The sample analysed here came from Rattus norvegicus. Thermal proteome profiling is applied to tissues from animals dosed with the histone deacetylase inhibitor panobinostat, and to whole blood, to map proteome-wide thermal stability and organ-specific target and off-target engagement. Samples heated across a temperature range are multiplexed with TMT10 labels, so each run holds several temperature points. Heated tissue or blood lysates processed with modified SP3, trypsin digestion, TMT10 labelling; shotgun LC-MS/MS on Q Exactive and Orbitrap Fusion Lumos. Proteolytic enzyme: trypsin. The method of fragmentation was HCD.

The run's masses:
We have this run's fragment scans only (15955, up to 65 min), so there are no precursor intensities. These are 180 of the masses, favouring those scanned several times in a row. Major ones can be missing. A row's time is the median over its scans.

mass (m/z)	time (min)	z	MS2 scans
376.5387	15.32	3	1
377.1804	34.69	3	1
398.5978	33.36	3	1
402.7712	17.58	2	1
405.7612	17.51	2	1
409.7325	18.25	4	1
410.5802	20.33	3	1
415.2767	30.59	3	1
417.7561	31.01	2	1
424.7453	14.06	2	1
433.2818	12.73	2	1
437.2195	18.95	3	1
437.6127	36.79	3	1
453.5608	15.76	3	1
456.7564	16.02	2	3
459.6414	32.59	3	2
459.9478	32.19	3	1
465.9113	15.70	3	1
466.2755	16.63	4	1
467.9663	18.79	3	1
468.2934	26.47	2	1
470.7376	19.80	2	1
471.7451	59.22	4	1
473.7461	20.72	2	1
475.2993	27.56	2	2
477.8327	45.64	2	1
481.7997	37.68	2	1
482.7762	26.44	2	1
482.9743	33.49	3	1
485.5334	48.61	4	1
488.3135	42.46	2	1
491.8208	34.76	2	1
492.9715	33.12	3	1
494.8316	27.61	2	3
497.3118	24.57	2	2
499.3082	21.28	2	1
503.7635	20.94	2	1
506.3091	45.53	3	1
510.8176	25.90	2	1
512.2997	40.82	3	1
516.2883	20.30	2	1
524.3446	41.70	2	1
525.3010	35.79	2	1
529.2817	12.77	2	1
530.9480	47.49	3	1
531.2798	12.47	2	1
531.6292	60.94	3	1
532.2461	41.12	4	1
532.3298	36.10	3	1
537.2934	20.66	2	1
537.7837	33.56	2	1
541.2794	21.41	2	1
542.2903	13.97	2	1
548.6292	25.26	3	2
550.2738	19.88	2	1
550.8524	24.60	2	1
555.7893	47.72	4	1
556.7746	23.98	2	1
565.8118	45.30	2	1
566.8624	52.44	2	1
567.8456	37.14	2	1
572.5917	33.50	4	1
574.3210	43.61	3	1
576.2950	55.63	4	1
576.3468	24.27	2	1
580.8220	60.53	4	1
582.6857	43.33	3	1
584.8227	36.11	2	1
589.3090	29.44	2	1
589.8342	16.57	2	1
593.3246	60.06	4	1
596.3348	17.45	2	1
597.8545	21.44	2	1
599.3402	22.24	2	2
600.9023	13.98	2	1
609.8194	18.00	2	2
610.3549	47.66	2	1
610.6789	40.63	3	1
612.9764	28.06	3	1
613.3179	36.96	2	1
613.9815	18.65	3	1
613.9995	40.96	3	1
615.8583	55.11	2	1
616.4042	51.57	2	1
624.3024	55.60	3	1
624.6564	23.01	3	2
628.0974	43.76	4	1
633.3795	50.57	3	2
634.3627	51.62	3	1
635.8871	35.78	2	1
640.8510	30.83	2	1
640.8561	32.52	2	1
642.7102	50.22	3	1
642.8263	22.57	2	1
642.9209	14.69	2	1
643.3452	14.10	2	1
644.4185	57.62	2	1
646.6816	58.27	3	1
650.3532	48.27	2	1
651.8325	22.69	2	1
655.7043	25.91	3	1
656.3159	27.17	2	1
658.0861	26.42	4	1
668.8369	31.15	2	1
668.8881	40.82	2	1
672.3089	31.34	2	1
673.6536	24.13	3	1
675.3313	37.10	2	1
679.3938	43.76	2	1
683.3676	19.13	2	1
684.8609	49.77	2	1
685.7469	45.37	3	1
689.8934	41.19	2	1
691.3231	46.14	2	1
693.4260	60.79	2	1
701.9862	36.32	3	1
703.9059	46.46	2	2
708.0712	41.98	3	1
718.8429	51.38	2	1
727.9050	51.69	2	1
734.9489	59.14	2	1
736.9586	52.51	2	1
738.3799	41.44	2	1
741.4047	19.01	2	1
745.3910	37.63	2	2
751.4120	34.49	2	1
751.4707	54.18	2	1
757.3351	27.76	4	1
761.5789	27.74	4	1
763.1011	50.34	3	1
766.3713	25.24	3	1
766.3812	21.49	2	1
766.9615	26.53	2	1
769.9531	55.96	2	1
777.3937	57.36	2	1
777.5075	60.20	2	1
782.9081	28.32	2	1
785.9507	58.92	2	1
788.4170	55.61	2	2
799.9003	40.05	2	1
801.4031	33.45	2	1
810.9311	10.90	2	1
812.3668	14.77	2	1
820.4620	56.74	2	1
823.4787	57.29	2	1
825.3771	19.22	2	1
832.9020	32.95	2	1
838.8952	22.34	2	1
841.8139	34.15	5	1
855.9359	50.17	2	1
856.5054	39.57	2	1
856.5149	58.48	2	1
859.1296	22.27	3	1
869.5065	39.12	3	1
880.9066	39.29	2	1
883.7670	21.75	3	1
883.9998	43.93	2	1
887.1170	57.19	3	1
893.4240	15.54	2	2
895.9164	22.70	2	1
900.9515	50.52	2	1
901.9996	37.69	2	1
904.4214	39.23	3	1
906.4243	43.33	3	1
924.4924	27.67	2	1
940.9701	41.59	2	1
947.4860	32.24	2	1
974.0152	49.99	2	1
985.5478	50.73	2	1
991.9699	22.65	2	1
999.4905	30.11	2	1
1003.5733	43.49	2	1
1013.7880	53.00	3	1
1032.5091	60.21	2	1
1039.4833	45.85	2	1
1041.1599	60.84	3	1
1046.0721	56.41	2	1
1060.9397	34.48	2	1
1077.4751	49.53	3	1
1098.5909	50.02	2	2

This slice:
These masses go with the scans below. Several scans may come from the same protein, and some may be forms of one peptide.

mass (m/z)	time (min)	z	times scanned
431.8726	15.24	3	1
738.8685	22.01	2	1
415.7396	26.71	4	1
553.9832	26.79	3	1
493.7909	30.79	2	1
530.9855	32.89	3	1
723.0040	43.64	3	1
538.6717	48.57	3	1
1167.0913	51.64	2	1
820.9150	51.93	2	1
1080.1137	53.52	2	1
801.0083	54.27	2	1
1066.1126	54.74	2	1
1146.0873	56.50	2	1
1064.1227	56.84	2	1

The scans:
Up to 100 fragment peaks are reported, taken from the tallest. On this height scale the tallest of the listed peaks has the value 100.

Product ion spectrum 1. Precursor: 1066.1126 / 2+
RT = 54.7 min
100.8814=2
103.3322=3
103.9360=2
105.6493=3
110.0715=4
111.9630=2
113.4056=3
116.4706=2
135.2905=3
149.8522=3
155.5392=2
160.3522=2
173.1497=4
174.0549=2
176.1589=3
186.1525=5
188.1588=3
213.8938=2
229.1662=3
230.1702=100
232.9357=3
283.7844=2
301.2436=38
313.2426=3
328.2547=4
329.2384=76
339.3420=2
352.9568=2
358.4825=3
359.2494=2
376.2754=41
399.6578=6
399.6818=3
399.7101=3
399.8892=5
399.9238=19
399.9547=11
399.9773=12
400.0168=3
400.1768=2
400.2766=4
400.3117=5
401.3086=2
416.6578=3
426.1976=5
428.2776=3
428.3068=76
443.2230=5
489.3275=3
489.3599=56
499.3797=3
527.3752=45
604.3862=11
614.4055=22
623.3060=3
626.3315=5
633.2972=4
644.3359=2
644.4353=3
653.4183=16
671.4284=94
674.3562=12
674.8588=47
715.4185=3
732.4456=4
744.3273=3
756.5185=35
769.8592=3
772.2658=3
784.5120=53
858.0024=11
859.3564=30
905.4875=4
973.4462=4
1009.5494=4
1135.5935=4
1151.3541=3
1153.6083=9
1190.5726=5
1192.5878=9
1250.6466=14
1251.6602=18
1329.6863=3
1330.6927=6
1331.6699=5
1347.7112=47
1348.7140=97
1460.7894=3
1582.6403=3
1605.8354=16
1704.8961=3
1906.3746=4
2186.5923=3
Peptide: (+229.16)-VVVSGLPPSGSW(+3.99)QDLK(+229.16)
Confidence in the match: 90%
From: Serine/arginine-rich splicing factor 1 (Srsf1, A0A8I6GMR8)
Matched peaks:
* 230.1702 = whole tag
* 301.2436 = a1
* 329.2384 = b1
* 359.2494 = y1-NH3
* 376.2754 = y1
* 400.3117 = a2
* 426.1976 = int PPSGS
* 428.3068 = b2
* 489.3599 = y2
* 499.3797 = a3
* 527.3752 = b3
* 604.3862 = y3
* 614.4055 = b4
* 653.4183 = b5-H2O
* 671.4284 = b5
* 674.3562 = y10++
* 715.4185 = y4-NH3
* 732.4456 = y4
* 756.5185 = a6
* 784.5120 = b6
* 905.4875 = y5-NH3
* 1009.5494 = y6
* 1135.5935 = y8-H2O
* 1153.6083 = y8
* 1250.6466 = y9
* 1251.6602 = y9 isotope
* 1330.6927 = y10-NH3
* 1347.7112 = y10
* 1460.7894 = y11

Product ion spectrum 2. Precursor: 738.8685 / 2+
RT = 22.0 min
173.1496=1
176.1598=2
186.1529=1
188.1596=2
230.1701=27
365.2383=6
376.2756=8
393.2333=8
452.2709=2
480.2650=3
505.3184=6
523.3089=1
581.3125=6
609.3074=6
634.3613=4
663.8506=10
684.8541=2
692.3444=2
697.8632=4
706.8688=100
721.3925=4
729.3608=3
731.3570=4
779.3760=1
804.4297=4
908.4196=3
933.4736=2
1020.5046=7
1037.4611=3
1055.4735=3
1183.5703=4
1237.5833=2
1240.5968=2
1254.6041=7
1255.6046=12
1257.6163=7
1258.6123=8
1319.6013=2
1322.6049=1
Peptide: (+229.16)-YSEM(+15.99)SEEK(+229.16)
Confidence in the match: 99%
From: U2 snRNP-associated SURP motif-containing protein (U2surp, A0A8I5ZXP5)
Matched peaks:
* 230.1701 = whole tag
* 365.2383 = a1
* 376.2756 = y1
* 393.2333 = b1
* 452.2709 = a2
* 480.2650 = b2
* 505.3184 = y2
* 581.3125 = a3
* 609.3074 = b3
* 634.3613 = y3
* 692.3444 = b4-CH4SO
* 706.8688 = prec-CH4SO++
* 721.3925 = y4
* 779.3760 = b5-CH4SO
* 804.4297 = y5-CH4SO
* 908.4196 = b6-CH4SO
* 933.4736 = y6-CH4SO
* 1020.5046 = y7-CH4SO
* 1037.4611 = b7-CH4SO

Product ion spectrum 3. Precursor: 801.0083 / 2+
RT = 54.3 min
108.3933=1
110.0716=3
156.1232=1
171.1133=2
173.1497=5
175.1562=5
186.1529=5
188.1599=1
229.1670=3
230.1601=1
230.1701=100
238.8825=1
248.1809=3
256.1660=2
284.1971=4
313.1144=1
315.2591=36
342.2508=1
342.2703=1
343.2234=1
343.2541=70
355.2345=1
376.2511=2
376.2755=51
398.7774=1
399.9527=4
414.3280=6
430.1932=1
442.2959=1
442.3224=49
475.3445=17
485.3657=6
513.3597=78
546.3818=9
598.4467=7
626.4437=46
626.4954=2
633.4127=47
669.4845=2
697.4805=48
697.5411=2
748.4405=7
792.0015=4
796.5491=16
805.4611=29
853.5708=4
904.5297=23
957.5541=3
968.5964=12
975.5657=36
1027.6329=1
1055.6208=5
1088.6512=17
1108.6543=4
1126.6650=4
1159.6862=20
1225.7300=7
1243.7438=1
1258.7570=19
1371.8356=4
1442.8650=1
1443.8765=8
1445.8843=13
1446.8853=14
Peptide: (+229.16)-IVAIAVGDSAVK(+229.16)
Confidence in the match: 99%
From: hyaluronoglucosaminidase (Cemip2, A0A0G2JZA7)
Matched peaks:
* 171.1133 = int VA
* 230.1701 = whole tag
* 256.1660 = int AIA
* 284.1971 = int VAI
* 315.2591 = a1
* 343.2541 = b1
* 355.2345 = int VAIA
* 376.2755 = y1
* 414.3280 = a2
* 442.3224 = b2
* 475.3445 = y2
* 485.3657 = a3
* 513.3597 = b3
* 546.3818 = y3
* 598.4467 = a4
* 626.4437 = b4
* 633.4127 = y4
* 669.4845 = a5
* 697.4805 = b5
* 748.4405 = y5
* 792.0015 = prec-H2O++
* 796.5491 = b6
* 805.4611 = y6
* 853.5708 = b7
* 904.5297 = y7
* 957.5541 = y8-H2O
* 968.5964 = b8
* 975.5657 = y8
* 1027.6329 = a9
* 1055.6208 = b9
* 1088.6512 = y9
* 1108.6543 = b10-H2O
* 1126.6650 = b10
* 1159.6862 = y10
* 1225.7300 = b11
* 1258.7570 = y11

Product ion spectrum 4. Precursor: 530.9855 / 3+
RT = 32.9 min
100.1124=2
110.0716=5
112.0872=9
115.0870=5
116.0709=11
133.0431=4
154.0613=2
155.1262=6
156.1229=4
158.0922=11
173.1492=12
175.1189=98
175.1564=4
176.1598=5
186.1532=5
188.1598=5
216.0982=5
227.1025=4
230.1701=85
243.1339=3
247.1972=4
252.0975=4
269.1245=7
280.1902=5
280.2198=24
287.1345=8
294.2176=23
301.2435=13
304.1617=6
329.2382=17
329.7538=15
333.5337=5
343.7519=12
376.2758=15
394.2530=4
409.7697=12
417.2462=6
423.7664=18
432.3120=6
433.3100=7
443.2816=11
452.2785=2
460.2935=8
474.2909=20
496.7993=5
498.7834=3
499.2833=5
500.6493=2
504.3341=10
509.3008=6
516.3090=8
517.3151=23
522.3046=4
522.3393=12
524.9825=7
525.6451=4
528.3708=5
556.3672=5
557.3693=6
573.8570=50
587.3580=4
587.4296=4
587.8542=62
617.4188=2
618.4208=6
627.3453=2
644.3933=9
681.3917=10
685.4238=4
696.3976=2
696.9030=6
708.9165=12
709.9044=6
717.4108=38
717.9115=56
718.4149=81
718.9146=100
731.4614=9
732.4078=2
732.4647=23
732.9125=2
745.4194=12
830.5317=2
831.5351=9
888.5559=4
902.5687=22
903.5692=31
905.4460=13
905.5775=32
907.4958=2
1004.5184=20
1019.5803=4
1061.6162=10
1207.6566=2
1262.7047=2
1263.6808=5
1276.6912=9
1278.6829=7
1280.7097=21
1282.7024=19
Peptide: (+229.16)-K(+229.16)VC(+57.02)TNIIER
Confidence in the match: 99%
From: Myoferlin (Myof, A0ABK0LPZ8)
Matched peaks:
* 112.0872 = imm R-NH3
* 133.0431 = imm C(cam)
* 158.0922 = y1-NH3
* 175.1189 = y1
* 230.1701 = whole tag
* 287.1345 = y2-NH3
* 294.2176 = b1++
* 304.1617 = y2
* 343.7519 = b2++
* 417.2462 = y3
* 423.7664 = b3++
* 474.2909 = b4++
* 522.3046 = b5-H2O++
* 524.9825 = prec-H2O+++
* 587.4296 = b1
* 587.8542 = b6++
* 627.3453 = y5-NH3
* 644.3933 = b7++
* 708.9165 = b8++
* 745.4194 = y6
* 905.4460 = y7
* 1004.5184 = y8
* 1061.6162 = b5

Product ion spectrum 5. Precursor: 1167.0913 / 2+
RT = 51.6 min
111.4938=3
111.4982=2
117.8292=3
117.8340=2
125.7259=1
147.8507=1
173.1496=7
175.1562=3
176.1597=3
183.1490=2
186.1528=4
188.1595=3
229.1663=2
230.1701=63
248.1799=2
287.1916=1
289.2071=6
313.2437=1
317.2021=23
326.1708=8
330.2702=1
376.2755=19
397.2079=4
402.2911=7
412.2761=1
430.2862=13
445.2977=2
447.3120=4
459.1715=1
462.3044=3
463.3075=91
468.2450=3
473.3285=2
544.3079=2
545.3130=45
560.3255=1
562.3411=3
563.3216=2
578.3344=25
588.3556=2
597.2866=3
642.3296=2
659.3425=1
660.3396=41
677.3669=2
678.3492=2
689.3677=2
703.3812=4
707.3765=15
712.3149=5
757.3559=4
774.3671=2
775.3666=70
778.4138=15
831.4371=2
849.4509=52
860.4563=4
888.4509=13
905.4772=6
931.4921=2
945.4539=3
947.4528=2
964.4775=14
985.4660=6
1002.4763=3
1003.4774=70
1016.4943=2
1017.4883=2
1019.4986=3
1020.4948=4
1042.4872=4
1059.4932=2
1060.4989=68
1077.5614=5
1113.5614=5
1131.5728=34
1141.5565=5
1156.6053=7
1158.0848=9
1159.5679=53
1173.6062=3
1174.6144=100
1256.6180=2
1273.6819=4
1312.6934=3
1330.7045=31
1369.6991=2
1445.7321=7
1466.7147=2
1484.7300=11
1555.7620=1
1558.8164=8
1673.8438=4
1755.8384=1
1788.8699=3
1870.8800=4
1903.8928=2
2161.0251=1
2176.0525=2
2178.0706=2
Peptide: (+229.16)-SLDDDLDGVPLDAAEDSK(+229.16)
Confidence in the match: 99%
From: U2 snRNP-associated SURP motif-containing protein (U2surp, A0A8I5ZXP5)
Matched peaks:
* 230.1701 = whole tag
* 289.2071 = a1
* 317.2021 = b1
* 326.1708 = int PLD
* 376.2755 = y1
* 397.2079 = int PLDA
* 402.2911 = a2
* 412.2761 = b2-H2O
* 430.2862 = b2
* 445.2977 = y2-H2O
* 459.1715 = int LDDD
* 463.3075 = y2
* 468.2450 = int PLDAA
* 545.3130 = b3
* 560.3255 = y3-H2O
* 578.3344 = y3
* 597.2866 = int PLDAAE
* 642.3296 = b4-H2O
* 660.3396 = b4
* 689.3677 = y4-H2O
* 707.3765 = y4
* 757.3559 = b5-H2O
* 775.3666 = b5
* 778.4138 = y5
* 831.4371 = y6-H2O
* 849.4509 = y6
* 860.4563 = a6
* 888.4509 = b6
* 947.4528 = y7-NH3
* 964.4775 = y7
* 985.4660 = b7-H2O
* 1003.4774 = b7
* 1042.4872 = b8-H2O
* 1060.4989 = b8
* 1077.5614 = y8
* 1131.5728 = a9
* 1141.5565 = b9-H2O
* 1156.6053 = y9-H2O
* 1158.0848 = prec-H2O++
* 1159.5679 = b9
* 1174.6144 = y9
* 1256.6180 = b10
* 1273.6819 = y10
* 1312.6934 = y11-H2O
* 1330.7045 = y11
* 1369.6991 = b11
* 1445.7321 = y12
* 1466.7147 = b12-H2O
* 1484.7300 = b12
* 1555.7620 = b13
* 1558.8164 = y13
* 1673.8438 = y14
* 1755.8384 = b15
* 1788.8699 = y15
* 1870.8800 = b16
* 1903.8928 = y16

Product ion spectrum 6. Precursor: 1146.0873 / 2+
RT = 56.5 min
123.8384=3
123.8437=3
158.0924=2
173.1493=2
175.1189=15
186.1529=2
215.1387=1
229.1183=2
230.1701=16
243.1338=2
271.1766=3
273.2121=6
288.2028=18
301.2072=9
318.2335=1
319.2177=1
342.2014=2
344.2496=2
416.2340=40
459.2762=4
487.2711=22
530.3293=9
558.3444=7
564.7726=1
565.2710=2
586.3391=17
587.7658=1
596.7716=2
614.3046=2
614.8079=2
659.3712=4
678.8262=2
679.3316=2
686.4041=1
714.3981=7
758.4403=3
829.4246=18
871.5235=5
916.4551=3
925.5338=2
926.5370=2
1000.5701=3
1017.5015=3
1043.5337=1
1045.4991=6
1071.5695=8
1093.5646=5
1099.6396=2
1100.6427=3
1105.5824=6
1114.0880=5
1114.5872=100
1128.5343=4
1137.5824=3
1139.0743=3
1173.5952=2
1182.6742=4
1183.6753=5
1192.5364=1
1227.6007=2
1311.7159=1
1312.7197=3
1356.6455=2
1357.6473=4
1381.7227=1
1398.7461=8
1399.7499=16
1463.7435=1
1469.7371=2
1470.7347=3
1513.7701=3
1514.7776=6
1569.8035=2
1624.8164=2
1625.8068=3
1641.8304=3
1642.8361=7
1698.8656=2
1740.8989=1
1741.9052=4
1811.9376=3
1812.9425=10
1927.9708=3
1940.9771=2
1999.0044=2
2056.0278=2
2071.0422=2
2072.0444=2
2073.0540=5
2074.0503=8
Peptide: (+229.16)-ADAVQDSEM(+15.99)VELVELEIR
Confidence in the match: 99%
From: Elongation factor Tu, mitochondrial (Tufm, P85834)
Matched peaks:
* 158.0924 = y1-NH3
* 175.1189 = y1
* 230.1701 = whole tag
* 271.1766 = y2-NH3
* 273.2121 = a1
* 288.2028 = y2
* 301.2072 = b1
* 342.2014 = int VEL
* 416.2340 = b2
* 459.2762 = a3
* 487.2711 = b3
* 530.3293 = y4
* 558.3444 = a4
* 586.3391 = b4
* 659.3712 = y5
* 686.4041 = a5
* 714.3981 = b5
* 758.4403 = y6
* 829.4246 = b6
* 871.5235 = y7
* 916.4551 = b7
* 1000.5701 = y8
* 1017.5015 = a8
* 1045.4991 = b8
* 1099.6396 = y9
* 1100.6427 = y9 isotope
* 1114.0880 = prec-CH4SO++
* 1128.5343 = b9-CH4SO
* 1182.6742 = y10-CH4SO
* 1183.6753 = y10-CH4SO isotope
* 1192.5364 = b9
* 1227.6007 = b10-CH4SO
* 1311.7159 = y11-CH4SO
* 1356.6455 = b11-CH4SO
* 1357.6473 = b11-CH4SO isotope
* 1398.7461 = y12-CH4SO
* 1469.7371 = b12-CH4SO
* 1470.7347 = b12-CH4SO isotope
* 1513.7701 = y13-CH4SO
* 1514.7776 = y13-CH4SO isotope
* 1641.8304 = y14-CH4SO
* 1740.8989 = y15-CH4SO
* 1811.9376 = y16-CH4SO

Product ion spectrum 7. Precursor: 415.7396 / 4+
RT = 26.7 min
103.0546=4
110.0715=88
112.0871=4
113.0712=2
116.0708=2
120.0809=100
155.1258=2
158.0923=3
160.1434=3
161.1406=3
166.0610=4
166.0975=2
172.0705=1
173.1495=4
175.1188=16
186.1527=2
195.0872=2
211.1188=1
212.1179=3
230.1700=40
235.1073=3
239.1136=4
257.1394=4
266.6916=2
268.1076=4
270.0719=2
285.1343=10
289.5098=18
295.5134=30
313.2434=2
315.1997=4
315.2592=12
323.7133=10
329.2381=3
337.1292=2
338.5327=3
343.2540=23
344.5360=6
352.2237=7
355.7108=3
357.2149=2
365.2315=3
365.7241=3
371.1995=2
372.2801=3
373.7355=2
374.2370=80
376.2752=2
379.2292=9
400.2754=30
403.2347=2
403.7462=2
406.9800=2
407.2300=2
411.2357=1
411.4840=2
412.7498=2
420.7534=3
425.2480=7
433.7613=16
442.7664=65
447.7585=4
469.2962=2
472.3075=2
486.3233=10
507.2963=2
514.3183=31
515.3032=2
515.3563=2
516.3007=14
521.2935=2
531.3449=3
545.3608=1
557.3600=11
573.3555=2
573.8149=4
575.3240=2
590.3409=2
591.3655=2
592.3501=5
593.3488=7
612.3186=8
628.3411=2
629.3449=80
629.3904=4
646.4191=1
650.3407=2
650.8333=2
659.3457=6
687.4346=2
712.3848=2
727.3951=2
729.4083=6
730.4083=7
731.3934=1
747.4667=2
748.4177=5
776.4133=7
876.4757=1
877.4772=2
Peptide: (+229.16)-LGNDFHTNK(+229.16)R
Confidence in the match: 99%
From: Small ribosomal subunit protein eS17 (Rps17, P04644)
Matched peaks:
* 110.0715 = imm H
* 112.0871 = imm R-NH3
* 120.0809 = imm F
* 158.0923 = y1-NH3
* 172.0705 = int GN
* 175.1188 = y1
* 211.1188 = int HT-CO
* 230.1700 = whole tag
* 239.1136 = int HT
* 257.1394 = int FH-CO
* 266.6916 = y2++
* 285.1343 = int FH
* 295.5134 = y5+++
* 315.1997 = y3-NH3++
* 315.2592 = a1
* 323.7133 = y3++
* 343.2540 = b1
* 344.5360 = y6+++
* 365.2315 = y4-H2O++
* 365.7241 = y4-NH3++
* 372.2801 = a2
* 374.2370 = y4++
* 400.2754 = b2
* 411.2357 = prec-H2O++++
* 411.4840 = prec-NH3++++
* 433.7613 = y5-H2O++
* 442.7664 = y5++
* 472.3075 = int NK(+229.16)
* 486.3233 = a3
* 507.2963 = y6-H2O++
* 514.3183 = b3
* 516.3007 = y6++
* 573.3555 = int TNK(+229.16)
* 573.8149 = y7++
* 612.3186 = b4-NH3
* 629.3449 = b4
* 629.3904 = y3-NH3
* 646.4191 = y3
* 650.3407 = y9-H2O++
* 650.8333 = y9-NH3++
* 659.3457 = y9++
* 747.4667 = y4
* 748.4177 = a5
* 776.4133 = b5

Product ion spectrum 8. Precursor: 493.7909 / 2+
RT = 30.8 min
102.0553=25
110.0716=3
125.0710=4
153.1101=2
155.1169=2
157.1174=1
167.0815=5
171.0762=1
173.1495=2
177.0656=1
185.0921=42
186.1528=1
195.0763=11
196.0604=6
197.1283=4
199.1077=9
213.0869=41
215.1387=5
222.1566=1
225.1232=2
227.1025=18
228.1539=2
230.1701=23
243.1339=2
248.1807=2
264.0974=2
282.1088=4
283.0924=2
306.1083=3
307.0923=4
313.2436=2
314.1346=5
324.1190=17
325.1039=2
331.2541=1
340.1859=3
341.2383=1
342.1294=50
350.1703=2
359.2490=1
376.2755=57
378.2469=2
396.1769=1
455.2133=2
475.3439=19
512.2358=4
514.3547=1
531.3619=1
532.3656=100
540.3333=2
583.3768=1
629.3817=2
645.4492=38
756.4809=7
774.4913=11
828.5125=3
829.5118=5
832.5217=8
Peptide: DPELGVK(+229.16)
Confidence in the match: 99%
From: Elongation factor Tu, mitochondrial (Tufm, P85834)
Matched peaks:
* 102.0553 = imm E
* 185.0921 = a2
* 195.0763 = b2-H2O
* 199.1077 = int PE-CO
* 213.0869 = b2
* 215.1387 = int EL-CO
* 225.1232 = int EL-H2O
* 227.1025 = int PE
* 230.1701 = whole tag
* 243.1339 = int EL
* 314.1346 = a3
* 324.1190 = b3-H2O
* 340.1859 = int PEL
* 342.1294 = b3
* 359.2490 = y1-NH3
* 376.2755 = y1
* 455.2133 = b4
* 475.3439 = y2
* 512.2358 = b5
* 514.3547 = y3-H2O
* 532.3656 = y3
* 645.4492 = y4
* 756.4809 = y5-H2O
* 774.4913 = y5

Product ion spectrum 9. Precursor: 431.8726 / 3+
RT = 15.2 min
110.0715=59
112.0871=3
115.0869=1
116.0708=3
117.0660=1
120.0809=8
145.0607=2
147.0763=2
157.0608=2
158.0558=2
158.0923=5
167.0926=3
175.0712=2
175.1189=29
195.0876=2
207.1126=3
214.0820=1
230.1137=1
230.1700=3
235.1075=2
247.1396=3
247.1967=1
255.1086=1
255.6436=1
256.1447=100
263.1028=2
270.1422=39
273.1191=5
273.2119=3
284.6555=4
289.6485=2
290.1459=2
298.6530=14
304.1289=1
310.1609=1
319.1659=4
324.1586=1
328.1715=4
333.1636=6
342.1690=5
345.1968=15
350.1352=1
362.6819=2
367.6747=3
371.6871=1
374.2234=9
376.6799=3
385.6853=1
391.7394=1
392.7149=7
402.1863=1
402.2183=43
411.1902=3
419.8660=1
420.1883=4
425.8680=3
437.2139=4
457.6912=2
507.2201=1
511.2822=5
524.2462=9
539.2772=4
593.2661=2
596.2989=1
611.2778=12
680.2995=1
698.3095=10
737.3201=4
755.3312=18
Peptide: (+229.16)-DGHGSSSFDR
Confidence in the match: 99%
From: Pre-mRNA-splicing factor 38B (Prpf38b, Q6AXY7)
Matched peaks:
* 110.0715 = imm H
* 112.0871 = imm R-NH3
* 117.0660 = int GS-CO
* 120.0809 = imm F
* 145.0607 = int GS
* 147.0763 = int SS-CO
* 157.0608 = int SS-H2O
* 158.0923 = y1-NH3
* 167.0926 = int GH-CO
* 175.0712 = int SS
* 175.1189 = y1
* 195.0876 = int GH
* 207.1126 = int SF-CO
* 230.1700 = whole tag
* 235.1075 = int SF
* 263.1028 = int FD
* 270.1422 = b3++
* 273.1191 = y2-NH3
* 289.6485 = b4-H2O++
* 290.1459 = y2
* 298.6530 = b4++
* 333.1636 = b5-H2O++
* 342.1690 = b5++
* 345.1968 = b1
* 350.1352 = int SFD
* 374.2234 = a2
* 376.6799 = b6-H2O++
* 385.6853 = b6++
* 402.2183 = b2
* 420.1883 = y3-NH3
* 425.8680 = prec-H2O+++
* 437.2139 = y3
* 507.2201 = y4-NH3
* 511.2822 = a3
* 524.2462 = y4
* 539.2772 = b3
* 593.2661 = y5-H2O
* 596.2989 = b4
* 611.2778 = y5
* 680.2995 = y6-H2O
* 698.3095 = y6
* 737.3201 = y7-H2O
* 755.3312 = y7

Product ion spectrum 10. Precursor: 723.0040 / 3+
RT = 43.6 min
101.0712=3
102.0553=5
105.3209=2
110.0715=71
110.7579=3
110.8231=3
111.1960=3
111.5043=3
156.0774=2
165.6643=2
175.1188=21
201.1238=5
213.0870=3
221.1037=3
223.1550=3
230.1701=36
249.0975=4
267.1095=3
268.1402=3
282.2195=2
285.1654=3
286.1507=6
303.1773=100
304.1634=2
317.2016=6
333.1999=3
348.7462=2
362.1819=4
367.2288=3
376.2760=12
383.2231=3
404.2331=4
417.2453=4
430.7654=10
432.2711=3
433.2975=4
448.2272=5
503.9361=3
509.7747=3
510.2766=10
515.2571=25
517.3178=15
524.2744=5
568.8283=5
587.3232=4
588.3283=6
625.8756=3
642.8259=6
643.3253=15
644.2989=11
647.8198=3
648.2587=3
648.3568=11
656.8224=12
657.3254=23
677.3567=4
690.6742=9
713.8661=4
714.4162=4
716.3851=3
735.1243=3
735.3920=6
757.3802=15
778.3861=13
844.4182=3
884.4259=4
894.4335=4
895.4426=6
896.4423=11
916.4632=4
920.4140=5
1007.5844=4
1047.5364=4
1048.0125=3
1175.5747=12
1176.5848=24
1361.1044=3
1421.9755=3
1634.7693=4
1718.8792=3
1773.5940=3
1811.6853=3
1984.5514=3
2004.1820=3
Peptide: not identified

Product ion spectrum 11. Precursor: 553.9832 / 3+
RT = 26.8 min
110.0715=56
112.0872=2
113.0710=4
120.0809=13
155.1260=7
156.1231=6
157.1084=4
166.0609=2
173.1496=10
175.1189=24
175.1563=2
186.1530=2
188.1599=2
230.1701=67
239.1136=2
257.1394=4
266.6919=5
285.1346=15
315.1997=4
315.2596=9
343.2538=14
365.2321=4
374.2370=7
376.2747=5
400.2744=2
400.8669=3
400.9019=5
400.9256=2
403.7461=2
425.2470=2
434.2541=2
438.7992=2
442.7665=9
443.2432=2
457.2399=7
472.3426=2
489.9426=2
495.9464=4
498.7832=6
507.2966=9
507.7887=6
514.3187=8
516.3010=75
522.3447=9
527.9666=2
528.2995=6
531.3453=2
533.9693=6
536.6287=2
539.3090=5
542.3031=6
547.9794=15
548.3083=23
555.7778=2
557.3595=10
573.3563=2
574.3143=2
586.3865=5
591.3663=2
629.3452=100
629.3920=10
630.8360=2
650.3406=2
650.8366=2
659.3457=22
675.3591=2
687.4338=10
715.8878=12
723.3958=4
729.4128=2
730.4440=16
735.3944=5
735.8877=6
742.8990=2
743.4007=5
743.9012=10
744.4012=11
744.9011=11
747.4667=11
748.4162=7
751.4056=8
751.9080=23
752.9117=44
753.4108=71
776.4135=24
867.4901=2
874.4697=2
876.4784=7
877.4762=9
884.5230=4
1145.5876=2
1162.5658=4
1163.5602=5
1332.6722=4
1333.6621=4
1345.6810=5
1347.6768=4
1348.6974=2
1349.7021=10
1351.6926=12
The same neutral mass as scan 7, at another charge and at about the same time. The peaks in common include that scan's b5, y1, y2++, y4, y4++, y5++, y6++ and y9++.
Peptide: (+229.16)-LGNDFHTNK(+229.16)R
Confidence in the match: 99%
From: Small ribosomal subunit protein eS17 (Rps17, P04644)
Matched peaks:
* 110.0715 = imm H
* 112.0872 = imm R-NH3
* 120.0809 = imm F
* 157.1084 = y1-H2O
* 175.1189 = y1
* 230.1701 = whole tag
* 239.1136 = int HT
* 257.1394 = int FH-CO
* 266.6919 = y2++
* 285.1346 = int FH
* 315.1997 = y3-NH3++
* 315.2596 = a1
* 343.2538 = b1
* 365.2321 = y4-H2O++
* 374.2370 = y4++
* 400.2744 = b2
* 434.2541 = y5-NH3++
* 442.7665 = y5++
* 457.2399 = b6++
* 507.2966 = y6-H2O++
* 507.7887 = y6-NH3++
* 514.3187 = b3
* 516.3010 = y6++
* 547.9794 = prec-H2O+++
* 548.3083 = prec-NH3+++
* 555.7778 = b8-H2O++
* 573.3563 = int TNK(+229.16)
* 629.3452 = b4
* 629.3920 = y3-NH3
* 630.8360 = y8++
* 650.3406 = y9-H2O++
* 650.8366 = y9-NH3++
* 659.3457 = y9++
* 730.4440 = y4-NH3
* 747.4667 = y4
* 748.4162 = a5
* 776.4135 = b5
* 884.5230 = y5

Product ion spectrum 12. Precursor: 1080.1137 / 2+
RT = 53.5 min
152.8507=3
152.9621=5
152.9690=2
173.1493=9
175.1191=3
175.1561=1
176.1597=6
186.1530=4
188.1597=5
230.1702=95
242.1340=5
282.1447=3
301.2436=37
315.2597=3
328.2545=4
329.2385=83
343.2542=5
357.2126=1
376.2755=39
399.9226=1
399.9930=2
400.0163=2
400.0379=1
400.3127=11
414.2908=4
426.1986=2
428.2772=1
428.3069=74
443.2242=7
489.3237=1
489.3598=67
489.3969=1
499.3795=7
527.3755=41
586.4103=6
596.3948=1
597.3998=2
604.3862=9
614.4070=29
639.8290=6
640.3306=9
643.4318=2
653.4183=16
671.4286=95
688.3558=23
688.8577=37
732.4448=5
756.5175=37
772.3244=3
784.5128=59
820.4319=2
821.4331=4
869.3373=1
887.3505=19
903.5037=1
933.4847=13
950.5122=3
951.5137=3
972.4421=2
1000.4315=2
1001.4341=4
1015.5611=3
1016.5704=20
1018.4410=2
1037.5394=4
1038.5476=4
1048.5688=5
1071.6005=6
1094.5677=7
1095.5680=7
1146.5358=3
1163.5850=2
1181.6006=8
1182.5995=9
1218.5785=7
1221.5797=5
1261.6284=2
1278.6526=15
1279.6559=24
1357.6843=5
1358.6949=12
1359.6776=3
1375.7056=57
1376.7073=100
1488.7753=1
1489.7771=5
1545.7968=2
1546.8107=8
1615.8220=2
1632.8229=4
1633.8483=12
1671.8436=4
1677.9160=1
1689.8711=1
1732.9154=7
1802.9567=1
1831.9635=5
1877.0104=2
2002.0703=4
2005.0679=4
Relative to scan 1, the neutral mass is about 28.00 Da heavier. Shared peaks include that scan's b3, b4, b5, b6, y1, y2, y3 and y4. Moved by the same mass, divided by the ion's charge: scan 1's y6 to 1037.5394, y8 to 1181.6006, y9 to 1278.6526, y10 to 1375.7056, y10++ to 688.3558.
Peptide: (+229.16)-VVVSGLPPSGSW(+31.99)QDLK(+229.16)
Confidence in the match: 90%
From: Serine/arginine-rich splicing factor 1 (Srsf1, A0A8I6GMR8)
Matched peaks:
* 230.1702 = whole tag
* 282.1447 = int PPS
* 301.2436 = a1
* 329.2385 = b1
* 357.2126 = int VSGL
* 376.2755 = y1
* 400.3127 = a2
* 426.1986 = int PPSGS
* 428.3069 = b2
* 489.3598 = y2
* 499.3795 = a3
* 527.3755 = b3
* 586.4103 = a4
* 596.3948 = b4-H2O
* 604.3862 = y3
* 614.4070 = b4
* 639.8290 = y9++
* 640.3306 = y9++ isotope
* 643.4318 = a5
* 653.4183 = b5-H2O
* 671.4286 = b5
* 688.3558 = y10++
* 688.8577 = y10++ isotope
* 732.4448 = y4
* 756.5175 = a6
* 784.5128 = b6
* 933.4847 = y5-NH3
* 950.5122 = y5
* 951.5137 = y5 isotope
* 1037.5394 = y6
* 1038.5476 = y6 isotope
* 1071.6005 = prec-NH3++
* 1094.5677 = y7
* 1095.5680 = y7 isotope
* 1163.5850 = y8-H2O
* 1181.6006 = y8
* 1182.5995 = y8 isotope
* 1261.6284 = y9-NH3
* 1278.6526 = y9
* 1357.6843 = y10-H2O
* 1375.7056 = y10
* 1545.7968 = y12
* 1615.8220 = y13-NH3

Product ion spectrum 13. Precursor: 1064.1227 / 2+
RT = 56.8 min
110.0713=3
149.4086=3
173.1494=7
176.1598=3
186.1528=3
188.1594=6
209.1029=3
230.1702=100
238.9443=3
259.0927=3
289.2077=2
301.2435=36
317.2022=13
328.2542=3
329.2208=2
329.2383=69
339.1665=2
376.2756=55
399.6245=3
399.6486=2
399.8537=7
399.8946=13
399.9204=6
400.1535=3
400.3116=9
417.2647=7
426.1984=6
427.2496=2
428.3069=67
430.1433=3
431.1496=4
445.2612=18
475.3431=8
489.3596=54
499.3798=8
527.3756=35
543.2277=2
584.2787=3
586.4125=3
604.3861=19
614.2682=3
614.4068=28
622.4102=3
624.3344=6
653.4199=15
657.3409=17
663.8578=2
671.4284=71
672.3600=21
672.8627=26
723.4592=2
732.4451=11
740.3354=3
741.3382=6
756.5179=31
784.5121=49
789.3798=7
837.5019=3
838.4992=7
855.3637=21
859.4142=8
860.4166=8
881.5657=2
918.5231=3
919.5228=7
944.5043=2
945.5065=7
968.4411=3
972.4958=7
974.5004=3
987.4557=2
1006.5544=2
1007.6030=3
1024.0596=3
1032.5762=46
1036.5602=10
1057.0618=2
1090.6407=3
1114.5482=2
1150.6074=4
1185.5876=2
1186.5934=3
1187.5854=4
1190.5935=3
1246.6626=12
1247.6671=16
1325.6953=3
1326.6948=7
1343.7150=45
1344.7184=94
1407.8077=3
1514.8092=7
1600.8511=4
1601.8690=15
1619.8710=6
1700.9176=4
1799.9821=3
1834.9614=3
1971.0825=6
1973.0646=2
Compared with scan 1, this peptide measures about 3.98 Da lighter. Recurring here: that scan's b3, b4, b5, b6, y1, y2, y3 and y4. Shifted by that mass, divided by the ion's charge: scan 1's y9 to 1246.6626, y10 to 1343.7150, y10++ to 672.3600.
Peptide: (+229.16)-VVVSGLPPSGSWQDLK(+229.16)
Confidence in the match: 90%
From: Serine/arginine-rich splicing factor 1 (Srsf1, A0A8I6GMR8)
Matched peaks:
* 230.1702 = whole tag
* 301.2435 = a1
* 329.2383 = b1
* 339.1665 = int PPSG
* 376.2756 = y1
* 400.3116 = a2
* 426.1984 = int PPSGS
* 428.3069 = b2
* 489.3596 = y2
* 499.3798 = a3
* 527.3756 = b3
* 586.4125 = a4
* 604.3861 = y3
* 614.4068 = b4
* 653.4199 = b5-H2O
* 671.4284 = b5
* 672.3600 = y10++
* 672.8627 = y10++ isotope
* 732.4451 = y4
* 756.5179 = a6
* 784.5121 = b6
* 881.5657 = b7
* 918.5231 = y5
* 1246.6626 = y9
* 1247.6671 = y9 isotope
* 1325.6953 = y10-H2O
* 1326.6948 = y10-NH3
* 1343.7150 = y10
* 1600.8511 = y13

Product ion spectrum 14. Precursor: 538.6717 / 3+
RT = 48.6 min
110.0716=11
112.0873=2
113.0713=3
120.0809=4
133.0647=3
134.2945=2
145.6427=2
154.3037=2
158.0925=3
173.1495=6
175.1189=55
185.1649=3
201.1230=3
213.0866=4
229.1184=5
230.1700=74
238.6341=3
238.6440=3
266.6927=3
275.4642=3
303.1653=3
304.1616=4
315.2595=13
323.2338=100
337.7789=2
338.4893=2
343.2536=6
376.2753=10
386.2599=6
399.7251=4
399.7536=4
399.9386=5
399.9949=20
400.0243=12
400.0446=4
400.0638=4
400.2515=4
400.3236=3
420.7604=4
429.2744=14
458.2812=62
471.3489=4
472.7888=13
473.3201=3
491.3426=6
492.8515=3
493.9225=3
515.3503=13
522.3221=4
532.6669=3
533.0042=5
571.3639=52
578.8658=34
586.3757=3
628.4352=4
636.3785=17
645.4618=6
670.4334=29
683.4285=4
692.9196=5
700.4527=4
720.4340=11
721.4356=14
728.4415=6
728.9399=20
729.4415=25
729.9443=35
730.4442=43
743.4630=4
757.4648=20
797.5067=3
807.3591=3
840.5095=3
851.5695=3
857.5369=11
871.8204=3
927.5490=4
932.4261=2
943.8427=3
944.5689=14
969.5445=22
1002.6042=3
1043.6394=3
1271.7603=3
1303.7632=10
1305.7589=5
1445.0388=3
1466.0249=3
Peptide: (+229.16)-LDLVSPDLK(+229.16)R
Confidence in the match: 99%
From: Microtubule-actin crosslinking factor 1 (Macf1, A0A8I6AAP8)
Matched peaks:
* 112.0873 = imm R-NH3
* 158.0925 = y1-NH3
* 175.1189 = y1
* 201.1230 = int DL-CO
* 213.0866 = int PD
* 229.1184 = int DL
* 230.1700 = whole tag
* 266.6927 = y2++
* 315.2595 = a1
* 323.2338 = y3++
* 343.2536 = b1
* 420.7604 = y5-NH3++
* 429.2744 = y5++
* 458.2812 = b2
* 471.3489 = int LK(+229.16)
* 472.7888 = y6++
* 515.3503 = y2-NH3
* 522.3221 = y7++
* 532.6669 = prec-H2O+++
* 533.0042 = prec-H2O+++ isotope
* 571.3639 = b3
* 578.8658 = y8++
* 586.3757 = int DLK(+229.16)
* 628.4352 = y3-NH3
* 636.3785 = y9++
* 645.4618 = y3
* 670.4334 = b4
* 683.4285 = int PDLK(+229.16)
* 743.4630 = y4-NH3
* 757.4648 = b5
* 840.5095 = y5-NH3
* 857.5369 = y5
* 927.5490 = y6-NH3
* 944.5689 = y6
* 969.5445 = b7
* 1043.6394 = y7
* 1271.7603 = y9

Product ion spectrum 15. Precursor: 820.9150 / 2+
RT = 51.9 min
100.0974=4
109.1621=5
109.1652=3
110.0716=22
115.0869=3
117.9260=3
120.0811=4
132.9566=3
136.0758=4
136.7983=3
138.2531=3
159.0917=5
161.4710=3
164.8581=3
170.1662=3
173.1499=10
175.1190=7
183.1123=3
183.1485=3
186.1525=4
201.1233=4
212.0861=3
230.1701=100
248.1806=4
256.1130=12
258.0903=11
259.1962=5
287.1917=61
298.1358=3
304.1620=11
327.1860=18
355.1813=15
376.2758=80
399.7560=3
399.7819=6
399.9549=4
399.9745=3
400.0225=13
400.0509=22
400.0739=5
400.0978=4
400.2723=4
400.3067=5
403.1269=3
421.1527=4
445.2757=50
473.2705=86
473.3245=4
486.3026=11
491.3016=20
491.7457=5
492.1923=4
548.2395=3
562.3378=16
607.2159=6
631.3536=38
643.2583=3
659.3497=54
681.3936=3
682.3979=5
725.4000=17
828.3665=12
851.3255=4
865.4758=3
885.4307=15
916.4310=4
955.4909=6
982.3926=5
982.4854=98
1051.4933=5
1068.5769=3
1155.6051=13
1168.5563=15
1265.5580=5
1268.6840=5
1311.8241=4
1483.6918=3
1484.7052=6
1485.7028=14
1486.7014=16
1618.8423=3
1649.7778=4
Peptide: (+229.16)-GWWPC(+57.02)YADK(+229.16)
Confidence in the match: 90%
From: Myoferlin (Myof, A0ABK0LPZ8)
Matched peaks:
* 136.0758 = imm Y
* 159.0917 = imm W
* 230.1701 = whole tag
* 258.0903 = int PC(+57.02)
* 259.1962 = a1
* 287.1917 = b1
* 376.2758 = y1
* 421.1527 = int PC(+57.02)Y
* 445.2757 = a2
* 473.2705 = b2
* 491.3016 = y2
* 491.7457 = y6++
* 492.1923 = int PC(+57.02)YA
* 562.3378 = y3
* 607.2159 = int PC(+57.02)YAD
* 631.3536 = a3
* 659.3497 = b3
* 725.4000 = y4
* 885.4307 = y5
* 916.4310 = b5
* 982.4854 = y6
* 1168.5563 = y7
* 1265.5580 = b8

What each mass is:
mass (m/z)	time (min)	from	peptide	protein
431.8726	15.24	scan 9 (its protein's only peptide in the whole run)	(+229.16)-DGHGSSSFDR	Prpf38b (rests on one peptide)
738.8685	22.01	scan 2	(+229.16)-YSEM(+15.99)SEEK(+229.16)	U2surp
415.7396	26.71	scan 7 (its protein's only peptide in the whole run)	(+229.16)-LGNDFHTNK(+229.16)R	Rps17 (rests on one peptide)
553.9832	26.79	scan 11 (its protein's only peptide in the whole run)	(+229.16)-LGNDFHTNK(+229.16)R	Rps17 (rests on one peptide)
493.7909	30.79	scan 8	DPELGVK(+229.16)	Tufm
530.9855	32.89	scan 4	(+229.16)-K(+229.16)VC(+57.02)TNIIER	Myof
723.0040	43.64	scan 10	unknown	-
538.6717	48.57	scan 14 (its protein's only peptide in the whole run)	(+229.16)-LDLVSPDLK(+229.16)R	Macf1 (rests on one peptide)
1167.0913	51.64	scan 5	(+229.16)-SLDDDLDGVPLDAAEDSK(+229.16)	U2surp
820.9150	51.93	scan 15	(+229.16)-GWWPC(+57.02)YADK(+229.16)	Myof
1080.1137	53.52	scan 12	(+229.16)-VVVSGLPPSGSW(+31.99)QDLK(+229.16)	Srsf1
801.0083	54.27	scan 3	(+229.16)-IVAIAVGDSAVK(+229.16)	Cemip2
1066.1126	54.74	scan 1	(+229.16)-VVVSGLPPSGSW(+3.99)QDLK(+229.16)	Srsf1
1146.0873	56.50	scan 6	(+229.16)-ADAVQDSEM(+15.99)VELVELEIR	Tufm
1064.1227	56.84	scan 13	(+229.16)-VVVSGLPPSGSWQDLK(+229.16)	Srsf1

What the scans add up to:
- Scans 2 and 5: 2 peptides of U2 snRNP-associated SURP motif-containing protein (U2surp, A0A8I5ZXP5). These scans cover residues 731-748 and 833-840 of its 1029 residues.
- Scans 4 and 15: 2 peptides of Myoferlin (Myof, A0ABK0LPZ8). These scans cover residues 407-415 and 1967-1975 of its 2080 residues.
- Scans 6 and 8: 2 peptides of Elongation factor Tu, mitochondrial (Tufm, P85834). These scans cover residues 183-200 and 228-234 of its 452 residues.